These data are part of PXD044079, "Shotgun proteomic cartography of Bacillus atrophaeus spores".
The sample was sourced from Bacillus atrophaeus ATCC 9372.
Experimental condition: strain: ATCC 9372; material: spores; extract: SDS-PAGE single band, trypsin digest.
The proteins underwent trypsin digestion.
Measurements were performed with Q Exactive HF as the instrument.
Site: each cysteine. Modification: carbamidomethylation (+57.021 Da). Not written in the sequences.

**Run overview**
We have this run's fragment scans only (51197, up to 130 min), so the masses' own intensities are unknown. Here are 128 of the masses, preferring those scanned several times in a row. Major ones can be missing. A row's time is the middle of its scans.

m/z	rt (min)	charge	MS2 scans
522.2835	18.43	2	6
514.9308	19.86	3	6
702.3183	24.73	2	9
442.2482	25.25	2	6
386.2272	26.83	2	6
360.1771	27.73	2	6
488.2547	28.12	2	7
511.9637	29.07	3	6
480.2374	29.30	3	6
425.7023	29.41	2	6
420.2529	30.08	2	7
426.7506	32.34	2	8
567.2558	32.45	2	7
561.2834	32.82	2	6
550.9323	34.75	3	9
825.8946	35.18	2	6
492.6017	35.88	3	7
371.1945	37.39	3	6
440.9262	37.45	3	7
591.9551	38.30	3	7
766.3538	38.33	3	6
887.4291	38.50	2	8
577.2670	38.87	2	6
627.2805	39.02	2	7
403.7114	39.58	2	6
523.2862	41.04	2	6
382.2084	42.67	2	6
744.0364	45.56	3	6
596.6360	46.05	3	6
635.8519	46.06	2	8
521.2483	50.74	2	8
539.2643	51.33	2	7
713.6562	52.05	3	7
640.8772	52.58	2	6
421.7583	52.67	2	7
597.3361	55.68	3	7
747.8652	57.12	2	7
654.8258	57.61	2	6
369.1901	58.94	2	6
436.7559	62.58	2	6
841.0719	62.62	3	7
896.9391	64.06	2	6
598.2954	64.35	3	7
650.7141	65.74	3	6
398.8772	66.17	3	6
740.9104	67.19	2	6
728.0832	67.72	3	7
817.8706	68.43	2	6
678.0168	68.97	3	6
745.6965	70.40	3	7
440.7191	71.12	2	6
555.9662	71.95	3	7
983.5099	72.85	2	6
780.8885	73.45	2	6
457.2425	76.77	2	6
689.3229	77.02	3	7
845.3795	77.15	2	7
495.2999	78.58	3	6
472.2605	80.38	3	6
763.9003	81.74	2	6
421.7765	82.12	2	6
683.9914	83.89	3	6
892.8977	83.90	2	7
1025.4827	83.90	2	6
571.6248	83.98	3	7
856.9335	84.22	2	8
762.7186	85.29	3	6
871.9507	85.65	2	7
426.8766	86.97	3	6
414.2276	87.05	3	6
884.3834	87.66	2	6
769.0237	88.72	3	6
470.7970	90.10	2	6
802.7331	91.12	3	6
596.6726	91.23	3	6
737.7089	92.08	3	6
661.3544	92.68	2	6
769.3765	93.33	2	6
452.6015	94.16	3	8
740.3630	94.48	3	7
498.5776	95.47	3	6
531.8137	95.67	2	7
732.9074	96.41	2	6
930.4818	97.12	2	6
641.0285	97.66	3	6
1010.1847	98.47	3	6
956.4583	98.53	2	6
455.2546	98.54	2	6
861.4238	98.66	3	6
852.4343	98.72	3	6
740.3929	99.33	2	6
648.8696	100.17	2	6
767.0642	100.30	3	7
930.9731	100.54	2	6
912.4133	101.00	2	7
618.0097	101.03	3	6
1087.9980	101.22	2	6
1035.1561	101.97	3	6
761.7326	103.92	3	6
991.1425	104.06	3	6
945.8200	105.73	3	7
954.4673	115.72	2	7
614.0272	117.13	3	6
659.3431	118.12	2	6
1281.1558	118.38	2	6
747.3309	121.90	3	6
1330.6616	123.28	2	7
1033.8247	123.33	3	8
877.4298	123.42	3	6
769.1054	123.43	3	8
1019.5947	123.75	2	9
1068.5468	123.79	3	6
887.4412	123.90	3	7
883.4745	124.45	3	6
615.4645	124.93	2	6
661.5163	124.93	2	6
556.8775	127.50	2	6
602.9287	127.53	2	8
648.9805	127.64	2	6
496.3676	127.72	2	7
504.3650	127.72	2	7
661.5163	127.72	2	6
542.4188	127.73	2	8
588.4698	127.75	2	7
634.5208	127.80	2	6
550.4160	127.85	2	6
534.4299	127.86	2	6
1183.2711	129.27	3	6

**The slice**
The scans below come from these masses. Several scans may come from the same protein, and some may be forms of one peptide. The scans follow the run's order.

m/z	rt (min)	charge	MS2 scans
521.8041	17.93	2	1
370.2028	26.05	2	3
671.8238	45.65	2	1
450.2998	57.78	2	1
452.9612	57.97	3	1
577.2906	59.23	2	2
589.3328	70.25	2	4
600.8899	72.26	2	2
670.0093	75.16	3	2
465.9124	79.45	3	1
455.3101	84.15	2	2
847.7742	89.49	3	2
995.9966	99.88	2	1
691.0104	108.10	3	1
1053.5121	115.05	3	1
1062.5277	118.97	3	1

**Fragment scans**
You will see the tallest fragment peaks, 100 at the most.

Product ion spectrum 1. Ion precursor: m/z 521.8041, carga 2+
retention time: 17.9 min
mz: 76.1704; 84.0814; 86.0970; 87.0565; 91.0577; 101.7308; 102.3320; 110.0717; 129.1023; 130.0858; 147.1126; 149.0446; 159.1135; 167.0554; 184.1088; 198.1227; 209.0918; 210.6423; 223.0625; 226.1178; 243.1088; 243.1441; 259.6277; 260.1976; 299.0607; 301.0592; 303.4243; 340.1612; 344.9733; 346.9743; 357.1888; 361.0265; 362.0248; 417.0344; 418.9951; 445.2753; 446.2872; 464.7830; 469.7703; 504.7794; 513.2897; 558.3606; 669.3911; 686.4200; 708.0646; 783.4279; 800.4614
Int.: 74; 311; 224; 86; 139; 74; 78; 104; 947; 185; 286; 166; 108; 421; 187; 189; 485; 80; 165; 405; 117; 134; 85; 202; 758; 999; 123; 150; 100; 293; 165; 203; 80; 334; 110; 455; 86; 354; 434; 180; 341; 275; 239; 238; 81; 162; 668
Annotated peaks: immonium K-NH3 = 84.0814, immonium L/I = 86.0970, a1 = 87.0565, y1-H2O = 129.1023, y1-NH3 = 130.0858, y1 = 147.1126, b2-NH3 = 226.1178, b2 = 243.1441, y2 = 260.1976, b3-NH3 = 340.1612, b3 = 357.1888, y4 = 445.2753, y8(2+) = 464.7830, prec-NH3(2+) = 513.2897, y5 = 558.3606, y6-NH3 = 669.3911, y6 = 686.4200, y7-NH3 = 783.4279, y7 = 800.4614
Best match: NKNQIGQLK
Confidence in the match: almost certain

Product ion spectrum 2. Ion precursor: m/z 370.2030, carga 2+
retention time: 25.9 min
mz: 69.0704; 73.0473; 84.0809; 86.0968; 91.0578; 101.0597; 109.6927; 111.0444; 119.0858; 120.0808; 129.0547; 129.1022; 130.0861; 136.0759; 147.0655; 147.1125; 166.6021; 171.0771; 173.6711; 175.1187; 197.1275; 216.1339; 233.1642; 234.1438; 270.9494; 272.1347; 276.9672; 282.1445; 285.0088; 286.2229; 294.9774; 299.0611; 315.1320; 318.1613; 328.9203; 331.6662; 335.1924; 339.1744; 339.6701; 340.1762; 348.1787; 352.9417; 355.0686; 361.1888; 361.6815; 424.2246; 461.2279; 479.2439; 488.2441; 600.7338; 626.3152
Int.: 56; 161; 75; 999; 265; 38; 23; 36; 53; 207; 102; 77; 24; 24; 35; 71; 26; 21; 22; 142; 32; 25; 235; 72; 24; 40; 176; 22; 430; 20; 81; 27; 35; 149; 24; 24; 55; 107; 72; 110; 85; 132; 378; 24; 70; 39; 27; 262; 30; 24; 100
Annotated peaks: immonium K-NH3 = 84.0809, immonium L/I = 86.0968, immonium F = 120.0808, y1-H2O = 129.1022, y1-NH3 = 130.0861, y1 = 147.1125, y2-H2O = 216.1339, a2 = 233.1642, y2 = 234.1438, y3-NH3 = 318.1613, y3 = 335.1924, y5-H2O = 461.2279, y5 = 479.2439, b5-H2O = 488.2441, y6 = 626.3152
Best match: IFGSTSK
Confidence in the match: almost certain

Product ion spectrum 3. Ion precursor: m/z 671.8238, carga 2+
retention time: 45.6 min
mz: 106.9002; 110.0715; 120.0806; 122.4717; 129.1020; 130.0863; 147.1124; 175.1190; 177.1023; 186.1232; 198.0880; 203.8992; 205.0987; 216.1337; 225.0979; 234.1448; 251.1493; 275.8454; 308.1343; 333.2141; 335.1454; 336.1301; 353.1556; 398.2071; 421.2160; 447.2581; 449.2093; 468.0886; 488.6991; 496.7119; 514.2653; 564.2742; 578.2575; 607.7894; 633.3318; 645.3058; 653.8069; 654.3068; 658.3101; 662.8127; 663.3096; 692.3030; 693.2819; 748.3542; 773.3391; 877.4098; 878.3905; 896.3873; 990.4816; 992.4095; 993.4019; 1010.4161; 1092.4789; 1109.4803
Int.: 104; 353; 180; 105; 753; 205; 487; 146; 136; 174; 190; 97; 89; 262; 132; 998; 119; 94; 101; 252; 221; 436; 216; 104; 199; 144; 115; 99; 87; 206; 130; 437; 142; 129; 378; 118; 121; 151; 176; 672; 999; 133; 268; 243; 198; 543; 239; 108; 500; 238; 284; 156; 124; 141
Annotated peaks: immonium H = 110.0715, y1-H2O = 129.1020, y1-NH3 = 130.0863, y1 = 147.1124, b2-H2O = 198.0880, y2-H2O = 216.1337, SH internal = 225.0979, y2 = 234.1448, HL internal = 251.1493, y3 = 333.2141, b3-H2O = 335.1454, b3-NH3 = 336.1301, b3 = 353.1556, y4 = 447.2581, b4-NH3 = 449.2093, b8-H2O(2+) = 496.7119, y9(2+) = 564.2742, b5-NH3 = 578.2575, y10(2+) = 607.7894, y5 = 633.3318, prec-H2O(2+) = 662.8127, prec-NH3(2+) = 663.3096, b6-H2O = 692.3030, b6-NH3 = 693.2819, y6 = 748.3542, y7 = 877.4098, b7-H2O = 878.3905, b7 = 896.3873, y8 = 990.4816, b8-H2O = 992.4095, b8-NH3 = 993.4019, b8 = 1010.4161, b9-NH3 = 1092.4789, b9 = 1109.4803
Best match: QSHLEDWNVSK
Confidence in the match: almost certain

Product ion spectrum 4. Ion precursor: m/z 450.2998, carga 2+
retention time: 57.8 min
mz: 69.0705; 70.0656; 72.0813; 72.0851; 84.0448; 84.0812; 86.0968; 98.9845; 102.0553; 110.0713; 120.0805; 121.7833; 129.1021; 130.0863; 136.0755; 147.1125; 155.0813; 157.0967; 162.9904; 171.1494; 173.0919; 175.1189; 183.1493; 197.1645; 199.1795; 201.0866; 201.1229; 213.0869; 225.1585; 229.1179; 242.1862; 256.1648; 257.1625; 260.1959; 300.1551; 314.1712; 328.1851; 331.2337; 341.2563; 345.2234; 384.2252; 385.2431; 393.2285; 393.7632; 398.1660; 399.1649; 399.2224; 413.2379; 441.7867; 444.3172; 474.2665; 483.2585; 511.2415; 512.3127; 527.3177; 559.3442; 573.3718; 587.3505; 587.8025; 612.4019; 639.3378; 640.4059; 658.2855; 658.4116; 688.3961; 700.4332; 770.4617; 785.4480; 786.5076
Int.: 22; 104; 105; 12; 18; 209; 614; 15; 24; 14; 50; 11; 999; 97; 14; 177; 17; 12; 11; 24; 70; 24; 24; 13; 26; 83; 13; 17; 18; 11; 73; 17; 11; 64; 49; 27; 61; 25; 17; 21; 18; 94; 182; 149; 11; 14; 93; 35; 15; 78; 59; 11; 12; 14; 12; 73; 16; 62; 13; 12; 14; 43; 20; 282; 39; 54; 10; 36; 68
Annotated peaks: immonium V = 72.0813, immonium K-NH3 = 84.0812, immonium L/I = 86.0968, y1-H2O = 129.1021, y1-NH3 = 130.0863, y1 = 147.1125, DL-CO internal = 201.1229, b2-NH3 = 225.1585, DL internal = 229.1179, b2 = 242.1862, y2 = 260.1959, DLA internal = 300.1551, VDL internal = 328.1851, y3 = 331.2337, b3 = 341.2563, y7-NH3(2+) = 385.2431, VDLA internal = 399.2224, DLAI internal = 413.2379, prec-NH3(2+) = 441.7867, y4 = 444.3172, y5 = 559.3442, b6 = 640.4059, y6 = 658.4116, y7 = 786.5076
Best match: IKVDLAIK
Confidence in the match: almost certain

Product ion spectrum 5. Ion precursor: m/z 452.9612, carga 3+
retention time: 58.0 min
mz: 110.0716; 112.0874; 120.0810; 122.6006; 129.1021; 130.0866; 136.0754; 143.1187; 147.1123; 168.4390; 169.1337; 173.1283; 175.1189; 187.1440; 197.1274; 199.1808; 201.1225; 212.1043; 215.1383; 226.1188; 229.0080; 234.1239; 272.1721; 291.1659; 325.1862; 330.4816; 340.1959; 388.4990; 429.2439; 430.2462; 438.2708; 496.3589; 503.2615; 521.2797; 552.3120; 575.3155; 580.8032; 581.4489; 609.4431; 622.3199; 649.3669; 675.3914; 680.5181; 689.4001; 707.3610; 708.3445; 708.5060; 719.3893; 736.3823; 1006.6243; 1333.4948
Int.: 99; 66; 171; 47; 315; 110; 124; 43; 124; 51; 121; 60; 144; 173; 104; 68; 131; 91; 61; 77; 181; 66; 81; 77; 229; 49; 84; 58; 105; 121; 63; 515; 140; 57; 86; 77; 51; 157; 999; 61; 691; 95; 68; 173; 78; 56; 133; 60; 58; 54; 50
Annotated peaks: immonium R-NH3 = 112.0874, y1-H2O = 129.1021, y1-NH3 = 130.0866, immonium Y = 136.0754, y1 = 147.1123, VP-CO internal = 169.1337, VP internal = 197.1274, PN internal = 212.1043, y5(2+) = 325.1862, PNK internal = 340.1959, y3 = 438.2708, b4 = 496.3589, PNKY internal = 503.2615, y4 = 552.3120, a5 = 581.4489, b5 = 609.4431, y5 = 649.3669, a6 = 680.5181, b6 = 708.5060
Best match: RLILLVPNKYK
Confidence in the match: almost certain

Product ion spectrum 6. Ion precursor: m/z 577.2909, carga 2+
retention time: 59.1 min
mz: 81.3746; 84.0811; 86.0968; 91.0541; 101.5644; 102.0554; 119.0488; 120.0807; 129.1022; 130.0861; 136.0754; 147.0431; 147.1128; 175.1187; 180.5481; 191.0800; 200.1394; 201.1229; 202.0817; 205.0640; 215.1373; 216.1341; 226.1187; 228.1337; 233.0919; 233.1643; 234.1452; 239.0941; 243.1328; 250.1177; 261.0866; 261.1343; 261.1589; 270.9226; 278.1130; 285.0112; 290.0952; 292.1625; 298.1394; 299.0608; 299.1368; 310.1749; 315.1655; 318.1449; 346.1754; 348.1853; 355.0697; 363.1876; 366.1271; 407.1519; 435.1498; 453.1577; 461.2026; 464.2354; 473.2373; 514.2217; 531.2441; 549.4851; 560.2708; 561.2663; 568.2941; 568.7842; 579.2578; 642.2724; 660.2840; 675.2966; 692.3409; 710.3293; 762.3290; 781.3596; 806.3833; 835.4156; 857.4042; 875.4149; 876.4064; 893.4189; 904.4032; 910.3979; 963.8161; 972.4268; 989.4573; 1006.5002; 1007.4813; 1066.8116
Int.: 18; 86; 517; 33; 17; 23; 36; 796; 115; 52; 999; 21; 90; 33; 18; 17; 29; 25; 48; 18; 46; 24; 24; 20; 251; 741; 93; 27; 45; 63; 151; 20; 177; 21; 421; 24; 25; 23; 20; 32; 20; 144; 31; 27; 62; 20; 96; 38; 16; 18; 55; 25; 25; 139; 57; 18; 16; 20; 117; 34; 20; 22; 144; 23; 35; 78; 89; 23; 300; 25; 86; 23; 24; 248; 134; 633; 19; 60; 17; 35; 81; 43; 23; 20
Annotated peaks: immonium K-NH3 = 84.0811, immonium L/I = 86.0968, immonium E = 102.0554, immonium F = 120.0807, y1-H2O = 129.1022, y1-NH3 = 130.0861, y1 = 147.1128, NL-CO internal = 200.1394, LS internal = 201.1229, SN internal = 202.0817, y2-H2O = 216.1341, NL internal = 228.1337, a2 = 233.1643, y2 = 234.1452, b2 = 261.1589, LSN internal = 315.1655, b3 = 348.1853, y3 = 363.1876, y4 = 464.2354, prec-H2O(2+) = 568.2941, prec-NH3(2+) = 568.7842, y5 = 579.2578, y6 = 692.3409, y7 = 806.3833, y8-H2O = 875.4149, y8-NH3 = 876.4064, y8 = 893.4189, b9-H2O = 989.4573, y9 = 1006.5002, b9 = 1007.4813
Best match: FLSNLDTESK
Confidence in the match: almost certain

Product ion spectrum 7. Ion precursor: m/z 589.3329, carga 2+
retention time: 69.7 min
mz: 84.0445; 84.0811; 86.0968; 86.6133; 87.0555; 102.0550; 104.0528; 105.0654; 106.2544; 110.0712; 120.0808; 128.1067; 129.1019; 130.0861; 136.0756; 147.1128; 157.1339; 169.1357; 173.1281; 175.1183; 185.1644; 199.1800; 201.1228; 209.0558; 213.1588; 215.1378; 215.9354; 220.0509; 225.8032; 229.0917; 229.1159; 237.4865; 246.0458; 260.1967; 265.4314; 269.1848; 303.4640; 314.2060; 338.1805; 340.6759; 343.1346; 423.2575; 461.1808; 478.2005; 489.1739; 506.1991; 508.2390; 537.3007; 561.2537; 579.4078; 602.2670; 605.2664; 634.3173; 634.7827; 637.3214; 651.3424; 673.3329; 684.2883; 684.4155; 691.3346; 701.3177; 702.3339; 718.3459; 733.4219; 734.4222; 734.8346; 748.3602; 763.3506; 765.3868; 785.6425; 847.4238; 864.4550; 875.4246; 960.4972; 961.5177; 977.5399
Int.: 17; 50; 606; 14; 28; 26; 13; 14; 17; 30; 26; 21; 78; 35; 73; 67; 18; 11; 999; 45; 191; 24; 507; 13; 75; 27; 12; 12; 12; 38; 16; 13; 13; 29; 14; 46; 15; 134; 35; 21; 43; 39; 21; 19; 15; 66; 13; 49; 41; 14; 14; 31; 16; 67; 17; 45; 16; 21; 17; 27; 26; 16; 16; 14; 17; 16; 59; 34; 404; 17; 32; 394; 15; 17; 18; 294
Annotated peaks: immonium K-NH3 = 84.0811, immonium L/I = 86.0968, immonium N = 87.0555, y1-H2O = 129.1019, y1-NH3 = 130.0861, immonium Y = 136.0756, y1 = 147.1128, a2 = 173.1281, IV-CO internal = 185.1644, b2 = 201.1228, IV internal = 213.1588, NN internal = 229.0917, y2 = 260.1967, b3 = 314.2060, NNN internal = 343.1346, y3 = 423.2575, NNNY internal = 506.1991, y4 = 537.3007, y5-NH3 = 634.3173, y5 = 651.3424, y6-NH3 = 748.3602, y6 = 765.3868, y7-NH3 = 847.4238, y7 = 864.4550, y8 = 977.5399
Best match: SIIVNNNYLK
Confidence in the match: almost certain

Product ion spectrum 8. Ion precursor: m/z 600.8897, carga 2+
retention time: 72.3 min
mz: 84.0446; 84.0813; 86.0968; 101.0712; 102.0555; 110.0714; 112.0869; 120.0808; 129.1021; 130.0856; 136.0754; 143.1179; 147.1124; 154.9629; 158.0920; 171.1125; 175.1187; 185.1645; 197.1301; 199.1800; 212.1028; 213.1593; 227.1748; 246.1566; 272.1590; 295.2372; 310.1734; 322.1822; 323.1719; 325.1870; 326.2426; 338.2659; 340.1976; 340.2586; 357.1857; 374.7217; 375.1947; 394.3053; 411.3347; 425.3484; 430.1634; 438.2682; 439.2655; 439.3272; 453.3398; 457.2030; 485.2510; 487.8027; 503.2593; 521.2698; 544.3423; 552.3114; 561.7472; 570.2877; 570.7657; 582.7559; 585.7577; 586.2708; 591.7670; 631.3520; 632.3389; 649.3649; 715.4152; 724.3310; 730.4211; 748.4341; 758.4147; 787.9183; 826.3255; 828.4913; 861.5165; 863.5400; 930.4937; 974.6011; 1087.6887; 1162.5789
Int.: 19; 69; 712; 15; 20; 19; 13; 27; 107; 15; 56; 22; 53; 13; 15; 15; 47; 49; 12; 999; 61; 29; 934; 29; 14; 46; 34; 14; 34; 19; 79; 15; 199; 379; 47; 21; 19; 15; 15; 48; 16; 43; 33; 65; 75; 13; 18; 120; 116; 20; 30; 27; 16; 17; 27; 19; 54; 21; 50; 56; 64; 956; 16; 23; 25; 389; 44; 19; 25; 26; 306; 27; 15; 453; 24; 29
Against scan 5, this peptide measures about 156.10 Da lighter. The peaks in common include scan 5's y1, y3, y4, y5 and y5(2+). Moved by the same mass: scan 5's b4 to 340.2586 (b3 here), b5 to 453.3398 (b4 here).
Annotated peaks: immonium K-NH3 = 84.0813, immonium L/I = 86.0968, y1-H2O = 129.1021, y1-NH3 = 130.0856, immonium Y = 136.0754, y1 = 147.1124, LV-CO internal = 185.1645, VP internal = 197.1301, a2 = 199.1800, PN internal = 212.1028, LV internal = 213.1593, b2 = 227.1748, y2 = 310.1734, y5(2+) = 325.1870, LLV internal = 326.2426, PNK internal = 340.1976, b3 = 340.2586, y6(2+) = 374.7217, a4 = 425.3484, y3 = 438.2682, VPNK internal = 439.2655, ILLV internal = 439.3272, b4 = 453.3398, y8(2+) = 487.8027, PNKY internal = 503.2593, y9(2+) = 544.3423, y4 = 552.3114, y5-NH3 = 632.3389, y5 = 649.3649, y6 = 748.4341, y7 = 861.5165, y8 = 974.6011, y9 = 1087.6887
Best match: LILLVPNKYK
Confidence in the match: almost certain

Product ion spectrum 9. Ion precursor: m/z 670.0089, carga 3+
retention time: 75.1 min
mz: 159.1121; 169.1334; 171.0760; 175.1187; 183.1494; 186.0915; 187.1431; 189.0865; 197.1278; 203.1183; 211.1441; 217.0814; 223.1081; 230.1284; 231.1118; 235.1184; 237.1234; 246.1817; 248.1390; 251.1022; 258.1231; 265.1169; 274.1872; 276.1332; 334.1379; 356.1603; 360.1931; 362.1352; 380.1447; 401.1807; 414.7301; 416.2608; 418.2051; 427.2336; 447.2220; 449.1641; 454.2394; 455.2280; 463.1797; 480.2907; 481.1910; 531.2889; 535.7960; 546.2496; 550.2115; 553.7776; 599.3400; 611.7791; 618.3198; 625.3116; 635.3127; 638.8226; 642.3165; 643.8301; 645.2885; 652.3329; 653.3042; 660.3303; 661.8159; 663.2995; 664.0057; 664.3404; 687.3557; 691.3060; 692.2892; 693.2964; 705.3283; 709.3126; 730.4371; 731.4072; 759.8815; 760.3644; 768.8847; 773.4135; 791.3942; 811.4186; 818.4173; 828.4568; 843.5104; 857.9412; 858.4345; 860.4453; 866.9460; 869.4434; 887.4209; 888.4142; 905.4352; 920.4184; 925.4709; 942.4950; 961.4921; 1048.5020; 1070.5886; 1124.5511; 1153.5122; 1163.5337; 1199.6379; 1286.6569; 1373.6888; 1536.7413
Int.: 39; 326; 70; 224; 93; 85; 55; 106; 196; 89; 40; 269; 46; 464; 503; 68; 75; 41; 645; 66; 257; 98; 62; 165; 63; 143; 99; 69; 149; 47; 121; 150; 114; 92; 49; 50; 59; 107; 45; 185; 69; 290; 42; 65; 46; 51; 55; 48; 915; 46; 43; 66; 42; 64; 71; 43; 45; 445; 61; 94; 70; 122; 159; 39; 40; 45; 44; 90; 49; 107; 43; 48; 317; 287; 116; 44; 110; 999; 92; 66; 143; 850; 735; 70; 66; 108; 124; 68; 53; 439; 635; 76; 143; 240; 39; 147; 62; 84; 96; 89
Annotated peaks: PV-CO internal = 169.1334, y1 = 175.1187, PI-CO internal = 183.1494, SE-CO internal = 189.0865, PV internal = 197.1278, PI internal = 211.1441, SE internal = 217.0814, YS-CO internal = 223.1081, a2 = 248.1390, YS internal = 251.1022, b2-H2O = 258.1231, b2 = 276.1332, b3-NH3 = 356.1603, PVY internal = 360.1931, y3-NH3 = 401.1807, y7(2+) = 414.7301, y3 = 418.2051, PVYS internal = 447.2220, b4-H2O = 454.2394, b4-NH3 = 455.2280, y4 = 531.2889, y9(2+) = 535.7960, y5 = 618.3198, b5 = 635.3127, y11(2+) = 643.8301, PVYSSE internal = 663.2995, prec-H2O(3+) = 664.0057, prec-NH3(3+) = 664.3404, y12(2+) = 687.3557, b6-NH3 = 705.3283, y6 = 731.4072, y13-H2O(2+) = 759.8815, y13-NH3(2+) = 760.3644, y13(2+) = 768.8847, y7-NH3 = 811.4186, y14(2+) = 818.4173, y7 = 828.4568, y15-H2O(2+) = 857.9412, y15-NH3(2+) = 858.4345, y15(2+) = 866.9460, b8-H2O = 920.4184, y8-NH3 = 925.4709, y8 = 942.4950, b9-H2O = 1048.5020, y9 = 1070.5886, b10-NH3 = 1163.5337, y10 = 1199.6379, y11 = 1286.6569, y12 = 1373.6888, y13 = 1536.7413
Best match: QFPVYSSEKNPISINER
Confidence in the match: almost certain

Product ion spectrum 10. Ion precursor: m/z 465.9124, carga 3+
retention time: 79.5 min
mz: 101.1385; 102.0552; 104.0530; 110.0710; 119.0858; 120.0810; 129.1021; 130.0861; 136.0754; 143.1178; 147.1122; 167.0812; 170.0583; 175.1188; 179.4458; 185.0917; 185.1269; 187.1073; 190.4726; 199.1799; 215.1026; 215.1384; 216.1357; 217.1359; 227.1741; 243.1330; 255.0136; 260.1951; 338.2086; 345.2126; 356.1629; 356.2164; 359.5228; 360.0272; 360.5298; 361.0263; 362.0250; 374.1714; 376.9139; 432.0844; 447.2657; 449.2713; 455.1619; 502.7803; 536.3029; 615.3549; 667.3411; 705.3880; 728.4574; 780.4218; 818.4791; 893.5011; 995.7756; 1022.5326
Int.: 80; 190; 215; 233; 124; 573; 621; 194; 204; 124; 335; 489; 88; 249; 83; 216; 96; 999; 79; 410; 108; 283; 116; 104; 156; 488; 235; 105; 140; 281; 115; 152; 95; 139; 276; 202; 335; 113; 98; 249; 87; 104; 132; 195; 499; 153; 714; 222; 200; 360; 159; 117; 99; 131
Annotated peaks: a1 = 102.0552, immonium M = 104.0530, y1-H2O = 129.1021, y1-NH3 = 130.0861, y1 = 147.1122, y4-H2O(2+) = 216.1357, IEL-H2O internal = 338.2086, y3-NH3 = 345.2126, b3-H2O = 356.1629, IEL internal = 356.2164, b3 = 374.1714, y8(2+) = 447.2657, y4 = 449.2713, y9-H2O(2+) = 502.7803, y5 = 536.3029, y6 = 667.3411, y7 = 780.4218, y8 = 893.5011
Best match: EMIELIMSSSKK
Confidence in the match: almost certain

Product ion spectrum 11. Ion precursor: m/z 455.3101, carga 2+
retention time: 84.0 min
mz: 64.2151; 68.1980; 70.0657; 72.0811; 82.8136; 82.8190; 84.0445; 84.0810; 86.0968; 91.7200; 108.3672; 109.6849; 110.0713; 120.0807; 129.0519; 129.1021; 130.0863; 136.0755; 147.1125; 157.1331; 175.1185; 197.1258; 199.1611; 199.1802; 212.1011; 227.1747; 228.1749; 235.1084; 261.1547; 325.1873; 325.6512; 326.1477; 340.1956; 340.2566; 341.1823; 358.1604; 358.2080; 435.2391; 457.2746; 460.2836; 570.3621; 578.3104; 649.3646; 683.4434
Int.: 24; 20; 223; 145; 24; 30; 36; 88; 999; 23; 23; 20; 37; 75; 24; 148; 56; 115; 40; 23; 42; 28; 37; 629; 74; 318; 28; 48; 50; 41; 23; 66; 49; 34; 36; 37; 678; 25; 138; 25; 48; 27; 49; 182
Relative to scan 8, the neutral mass is about 291.16 Da lighter. Recurring here: that scan's b2, b3 and y1. Shifted by that mass: scan 8's y4 to 261.1547 (y2 here), y5 to 358.2080 (y3 here), y6 to 457.2746 (y4 here), y7 to 570.3621 (y5 here), y8 to 683.4434 (y6 here).
Annotated peaks: immonium P = 70.0657, immonium V = 72.0811, immonium K-NH3 = 84.0810, immonium L/I = 86.0968, y1-H2O = 129.1021, y1-NH3 = 130.0863, y1 = 147.1125, VP internal = 197.1258, a2 = 199.1802, PN internal = 212.1011, b2 = 227.1747, y2 = 261.1547, y3-H2O = 340.1956, b3 = 340.2566, y3-NH3 = 341.1823, y3 = 358.2080, y4 = 457.2746, y5 = 570.3621, y6 = 683.4434
Best match: LILLVPNK
Confidence in the match: almost certain

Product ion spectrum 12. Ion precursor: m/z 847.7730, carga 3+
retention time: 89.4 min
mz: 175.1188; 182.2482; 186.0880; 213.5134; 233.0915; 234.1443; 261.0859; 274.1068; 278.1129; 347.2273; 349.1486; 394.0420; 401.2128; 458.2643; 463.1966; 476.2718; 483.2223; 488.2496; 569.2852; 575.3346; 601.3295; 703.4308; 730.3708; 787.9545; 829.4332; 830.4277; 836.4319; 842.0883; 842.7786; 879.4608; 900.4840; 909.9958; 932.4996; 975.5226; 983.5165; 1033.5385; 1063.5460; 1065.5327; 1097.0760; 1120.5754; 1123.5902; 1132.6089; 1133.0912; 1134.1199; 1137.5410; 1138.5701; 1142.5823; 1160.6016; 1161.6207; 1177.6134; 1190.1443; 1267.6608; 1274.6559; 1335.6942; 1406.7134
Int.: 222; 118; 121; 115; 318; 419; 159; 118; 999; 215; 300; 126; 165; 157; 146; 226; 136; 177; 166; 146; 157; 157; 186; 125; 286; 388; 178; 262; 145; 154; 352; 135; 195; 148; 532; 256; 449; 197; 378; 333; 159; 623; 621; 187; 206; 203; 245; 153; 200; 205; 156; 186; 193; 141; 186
Annotated peaks: NA internal = 186.0880, y2 = 234.1443, b2-NH3 = 261.0859, b2 = 278.1129, y3 = 347.2273, b3 = 349.1486, y7-NH3(2+) = 401.2128, y4-H2O = 458.2643, b4 = 463.1966, y4 = 476.2718, y5 = 575.3346, y6 = 703.4308, prec-NH3(3+) = 842.0883, b7 = 879.4608, y16(2+) = 909.9958, y8 = 932.4996, y17(2+) = 983.5165, y9 = 1033.5385, y19(2+) = 1097.0760, y10 = 1120.5754, y20-H2O(2+) = 1123.5902, y20(2+) = 1132.6089, b10-H2O = 1142.5823, b10 = 1160.6016, y11 = 1267.6608, b11 = 1274.6559
Best match: YNANIFRPAINFSTNDKVEISK
Confidence in the match: almost certain

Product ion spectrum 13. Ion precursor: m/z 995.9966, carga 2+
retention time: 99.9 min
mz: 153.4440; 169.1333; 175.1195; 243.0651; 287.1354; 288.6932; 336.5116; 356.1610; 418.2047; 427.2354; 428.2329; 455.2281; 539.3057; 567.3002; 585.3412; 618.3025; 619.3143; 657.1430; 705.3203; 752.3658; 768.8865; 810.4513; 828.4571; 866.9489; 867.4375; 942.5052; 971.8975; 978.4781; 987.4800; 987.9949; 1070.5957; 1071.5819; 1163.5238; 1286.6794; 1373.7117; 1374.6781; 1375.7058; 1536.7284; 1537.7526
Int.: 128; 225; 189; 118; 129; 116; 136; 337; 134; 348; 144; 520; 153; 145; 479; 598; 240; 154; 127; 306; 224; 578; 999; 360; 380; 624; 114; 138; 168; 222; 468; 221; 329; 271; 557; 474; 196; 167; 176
Relative to scan 9, the neutral mass is about 17.03 Da lighter. Recurring here: that scan's y3, y7, y8, y9, y11, y12, y13(2+) and y15(2+).
Annotated peaks: y1 = 175.1195, y2-NH3 = 287.1354, b3 = 356.1610, y3 = 418.2047, a4 = 427.2354, b4 = 455.2281, b5 = 618.3025, b6 = 705.3203, y13(2+) = 768.8865, y7-H2O = 810.4513, y7 = 828.4571, y15(2+) = 866.9489, y8 = 942.5052, prec-NH3(2+) = 987.4800, y9 = 1070.5957, b10 = 1163.5238, y11 = 1286.6794, y12 = 1373.7117
Best match: [-17.0265]-QFPVYSSEKNPISINER
Confidence in the match: almost certain

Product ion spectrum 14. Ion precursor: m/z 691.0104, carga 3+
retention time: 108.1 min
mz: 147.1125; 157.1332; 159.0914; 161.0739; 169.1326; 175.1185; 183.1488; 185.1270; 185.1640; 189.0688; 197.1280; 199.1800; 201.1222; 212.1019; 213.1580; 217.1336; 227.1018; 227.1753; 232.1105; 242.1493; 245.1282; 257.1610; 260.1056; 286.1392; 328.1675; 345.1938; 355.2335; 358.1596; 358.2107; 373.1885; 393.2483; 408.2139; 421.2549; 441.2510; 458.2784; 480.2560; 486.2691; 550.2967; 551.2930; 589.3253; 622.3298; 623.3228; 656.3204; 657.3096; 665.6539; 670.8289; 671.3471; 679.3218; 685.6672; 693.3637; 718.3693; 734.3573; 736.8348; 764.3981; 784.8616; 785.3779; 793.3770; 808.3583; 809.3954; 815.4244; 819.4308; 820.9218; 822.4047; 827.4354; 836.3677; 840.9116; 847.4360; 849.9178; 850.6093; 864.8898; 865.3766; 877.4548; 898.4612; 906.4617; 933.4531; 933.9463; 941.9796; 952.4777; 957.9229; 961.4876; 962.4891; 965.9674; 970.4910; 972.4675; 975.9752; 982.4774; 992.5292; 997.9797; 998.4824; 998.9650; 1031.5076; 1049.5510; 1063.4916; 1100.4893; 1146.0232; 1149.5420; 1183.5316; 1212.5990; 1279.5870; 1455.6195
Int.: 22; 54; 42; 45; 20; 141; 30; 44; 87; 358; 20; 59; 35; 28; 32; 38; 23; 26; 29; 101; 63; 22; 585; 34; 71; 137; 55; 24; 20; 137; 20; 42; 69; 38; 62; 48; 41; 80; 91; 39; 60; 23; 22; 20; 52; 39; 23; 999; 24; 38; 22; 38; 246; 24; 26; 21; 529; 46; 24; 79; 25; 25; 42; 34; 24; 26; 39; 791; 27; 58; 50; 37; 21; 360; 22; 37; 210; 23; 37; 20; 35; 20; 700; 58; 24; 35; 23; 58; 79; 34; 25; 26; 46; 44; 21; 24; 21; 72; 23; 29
Annotated peaks: AL-CO internal = 157.1332, a2 = 161.0739, y1 = 175.1185, AL internal = 185.1270, b2 = 189.0688, LL-CO internal = 199.1800, LL internal = 227.1753, a3 = 232.1105, GAL internal = 242.1493, y2-NH3 = 257.1610, b3 = 260.1056, a4 = 345.1938, GALL internal = 355.2335, b4 = 373.1885, y3 = 421.2549, a5 = 458.2784, b5 = 486.2691, y4 = 550.2967, b11-H2O(2+) = 623.3228, y10(2+) = 679.3218, y11(2+) = 736.8348, y12-NH3(2+) = 784.8616, y12(2+) = 793.3770, b8 = 815.4244, y13-H2O(2+) = 840.9116, y13(2+) = 849.9178, y14(2+) = 906.4617, y15(2+) = 941.9796, y16-H2O(2+) = 961.4876, y16(2+) = 970.4910, y8 = 1100.4893
Best match: MGALLIDTREYEEEFVR
Confidence in the match: almost certain

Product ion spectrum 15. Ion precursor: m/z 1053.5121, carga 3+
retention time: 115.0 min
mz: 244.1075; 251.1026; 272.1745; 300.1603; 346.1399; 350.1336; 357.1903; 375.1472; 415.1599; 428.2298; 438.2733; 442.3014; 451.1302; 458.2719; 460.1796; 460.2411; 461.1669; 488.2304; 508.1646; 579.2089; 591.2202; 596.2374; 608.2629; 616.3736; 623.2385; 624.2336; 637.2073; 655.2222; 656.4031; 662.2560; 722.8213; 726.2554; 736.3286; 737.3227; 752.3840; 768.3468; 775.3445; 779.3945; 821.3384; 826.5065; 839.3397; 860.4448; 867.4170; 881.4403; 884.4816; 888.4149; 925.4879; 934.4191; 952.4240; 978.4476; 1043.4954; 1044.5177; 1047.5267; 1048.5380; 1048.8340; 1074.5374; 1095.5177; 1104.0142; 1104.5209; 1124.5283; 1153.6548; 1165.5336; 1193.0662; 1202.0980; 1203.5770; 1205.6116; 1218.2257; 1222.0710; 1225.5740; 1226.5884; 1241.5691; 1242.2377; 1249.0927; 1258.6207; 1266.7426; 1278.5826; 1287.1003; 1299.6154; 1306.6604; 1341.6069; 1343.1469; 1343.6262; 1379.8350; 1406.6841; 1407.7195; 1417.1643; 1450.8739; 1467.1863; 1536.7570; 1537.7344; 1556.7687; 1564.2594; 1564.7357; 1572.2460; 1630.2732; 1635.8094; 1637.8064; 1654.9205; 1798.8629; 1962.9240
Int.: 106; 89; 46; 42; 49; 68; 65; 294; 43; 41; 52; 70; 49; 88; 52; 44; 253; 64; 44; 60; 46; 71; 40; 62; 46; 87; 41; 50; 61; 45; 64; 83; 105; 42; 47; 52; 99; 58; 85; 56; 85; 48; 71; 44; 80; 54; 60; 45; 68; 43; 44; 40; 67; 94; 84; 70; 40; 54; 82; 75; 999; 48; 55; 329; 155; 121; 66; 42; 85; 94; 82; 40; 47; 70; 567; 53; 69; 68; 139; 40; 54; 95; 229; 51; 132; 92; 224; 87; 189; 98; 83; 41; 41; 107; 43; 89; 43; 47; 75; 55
Annotated peaks: b3-NH3 = 346.1399, SFD internal = 350.1336, b4-H2O = 460.1796, b4-NH3 = 461.1669, b5-H2O = 623.2385, b5-NH3 = 624.2336, b6-H2O = 736.3286, b6-NH3 = 737.3227, y7 = 884.4816, y8 = 1047.5267, y8 iso1 = 1048.5380, y19-NH3(2+) = 1095.5177, y19(2+) = 1104.0142, y19(2+) iso1 = 1104.5209, y21-H2O(2+) = 1193.0662, y21(2+) = 1202.0980, y10 = 1205.6116, y22(2+) = 1258.6207, y11 = 1306.6604, b12-NH3 = 1341.6069, y12 = 1407.7195, y13 = 1536.7570, y14 = 1635.8094, y15 = 1798.8629
Best match: QSFDYLPVSGTYYVETTGTYSFKDFLK as its M+2 isotope
Confidence in the match: highly likely

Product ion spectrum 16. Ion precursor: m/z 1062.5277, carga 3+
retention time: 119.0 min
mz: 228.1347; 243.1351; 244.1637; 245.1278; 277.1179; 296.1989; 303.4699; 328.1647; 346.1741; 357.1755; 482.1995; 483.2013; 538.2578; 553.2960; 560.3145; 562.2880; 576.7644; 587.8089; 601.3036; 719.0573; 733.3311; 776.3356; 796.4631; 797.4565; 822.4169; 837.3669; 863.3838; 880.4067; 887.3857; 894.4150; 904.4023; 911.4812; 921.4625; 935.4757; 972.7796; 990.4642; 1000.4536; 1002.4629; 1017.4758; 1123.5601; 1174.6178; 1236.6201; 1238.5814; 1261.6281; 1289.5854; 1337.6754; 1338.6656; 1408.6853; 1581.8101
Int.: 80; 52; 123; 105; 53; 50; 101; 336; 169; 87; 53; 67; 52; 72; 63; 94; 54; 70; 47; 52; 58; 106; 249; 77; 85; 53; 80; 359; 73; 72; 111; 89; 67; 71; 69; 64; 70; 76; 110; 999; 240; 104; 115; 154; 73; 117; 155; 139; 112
Annotated peaks: LN internal = 228.1347, IE internal = 243.1351, y2 = 244.1637, PF internal = 245.1278, EF internal = 277.1179, PFT-H2O internal = 328.1647, PFT internal = 346.1741, QLD internal = 357.1755, b4-NH3 = 483.2013, PLLND internal = 553.2960, y10(2+) = 562.2880, b6 = 776.3356, y7 = 796.4631, b7-NH3 = 887.3857, b7 = 904.4023, y8 = 911.4812, b8-NH3 = 1000.4536, b8 = 1017.4758, y10 = 1123.5601, y23-NH3(2+) = 1261.6281, y12 = 1337.6754, y14 = 1581.8101
Best match: QIEEFEQLDSSIGQPFTIPDDPLLNDPK
Confidence in the match: highly likely

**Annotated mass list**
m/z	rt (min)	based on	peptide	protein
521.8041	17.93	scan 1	NKNQIGQLK	Bacteriocin-associated integral membrane protein (A0ABM5M486)
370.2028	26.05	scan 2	IFGSTSK	Bacteriocin-associated integral membrane protein (A0ABM5M486)
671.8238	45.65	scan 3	QSHLEDWNVSK	Bacteriocin-associated integral membrane protein (A0ABM5M486)
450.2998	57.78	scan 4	IKVDLAIK	Bacteriocin-associated integral membrane protein (A0ABM5M486)
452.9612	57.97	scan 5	RLILLVPNKYK	Bacteriocin-associated integral membrane protein (A0ABM5M486)
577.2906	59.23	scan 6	FLSNLDTESK	Bacteriocin-associated integral membrane protein (A0ABM5M486)
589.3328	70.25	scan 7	SIIVNNNYLK	Bacteriocin-associated integral membrane protein (A0ABM5M486)
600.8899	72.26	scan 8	LILLVPNKYK	Bacteriocin-associated integral membrane protein (A0ABM5M486)
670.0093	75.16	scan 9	QFPVYSSEKNPISINER	Bacteriocin-associated integral membrane protein (A0ABM5M486)
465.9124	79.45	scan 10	EMIELIMSSSKK	Bacteriocin-associated integral membrane protein (A0ABM5M486)
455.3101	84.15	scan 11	LILLVPNK	Bacteriocin-associated integral membrane protein (A0ABM5M486)
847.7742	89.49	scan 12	YNANIFRPAINFSTNDKVEISK	Bacteriocin-associated integral membrane protein (A0ABM5M486)
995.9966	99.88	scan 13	[-17.0265]-QFPVYSSEKNPISINER	Bacteriocin-associated integral membrane protein (A0ABM5M486)
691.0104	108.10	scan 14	MGALLIDTREYEEEFVR	Bacteriocin-associated integral membrane protein (A0ABM5M486)
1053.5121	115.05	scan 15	QSFDYLPVSGTYYVETTGTYSFKDFLK as its M+2 isotope	Bacteriocin-associated integral membrane protein (A0ABM5M486)
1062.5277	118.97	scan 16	QIEEFEQLDSSIGQPFTIPDDPLLNDPK	Bacteriocin-associated integral membrane protein (A0ABM5M486)

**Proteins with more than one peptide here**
- Scans 1, 2, 3, 4, 5, 6, 7, 8, 9, 10, 11, 12, 13, 14, 15 and 16: 15 peptides of Bacteriocin-associated integral membrane protein (BATR1942_20270, A0ABM5M486). These scans cover residues 28-89, 110-119, 130-145, 153-179, 318-325, 366-376, 414-430, 440-466 and 469-479 of its 735 residues.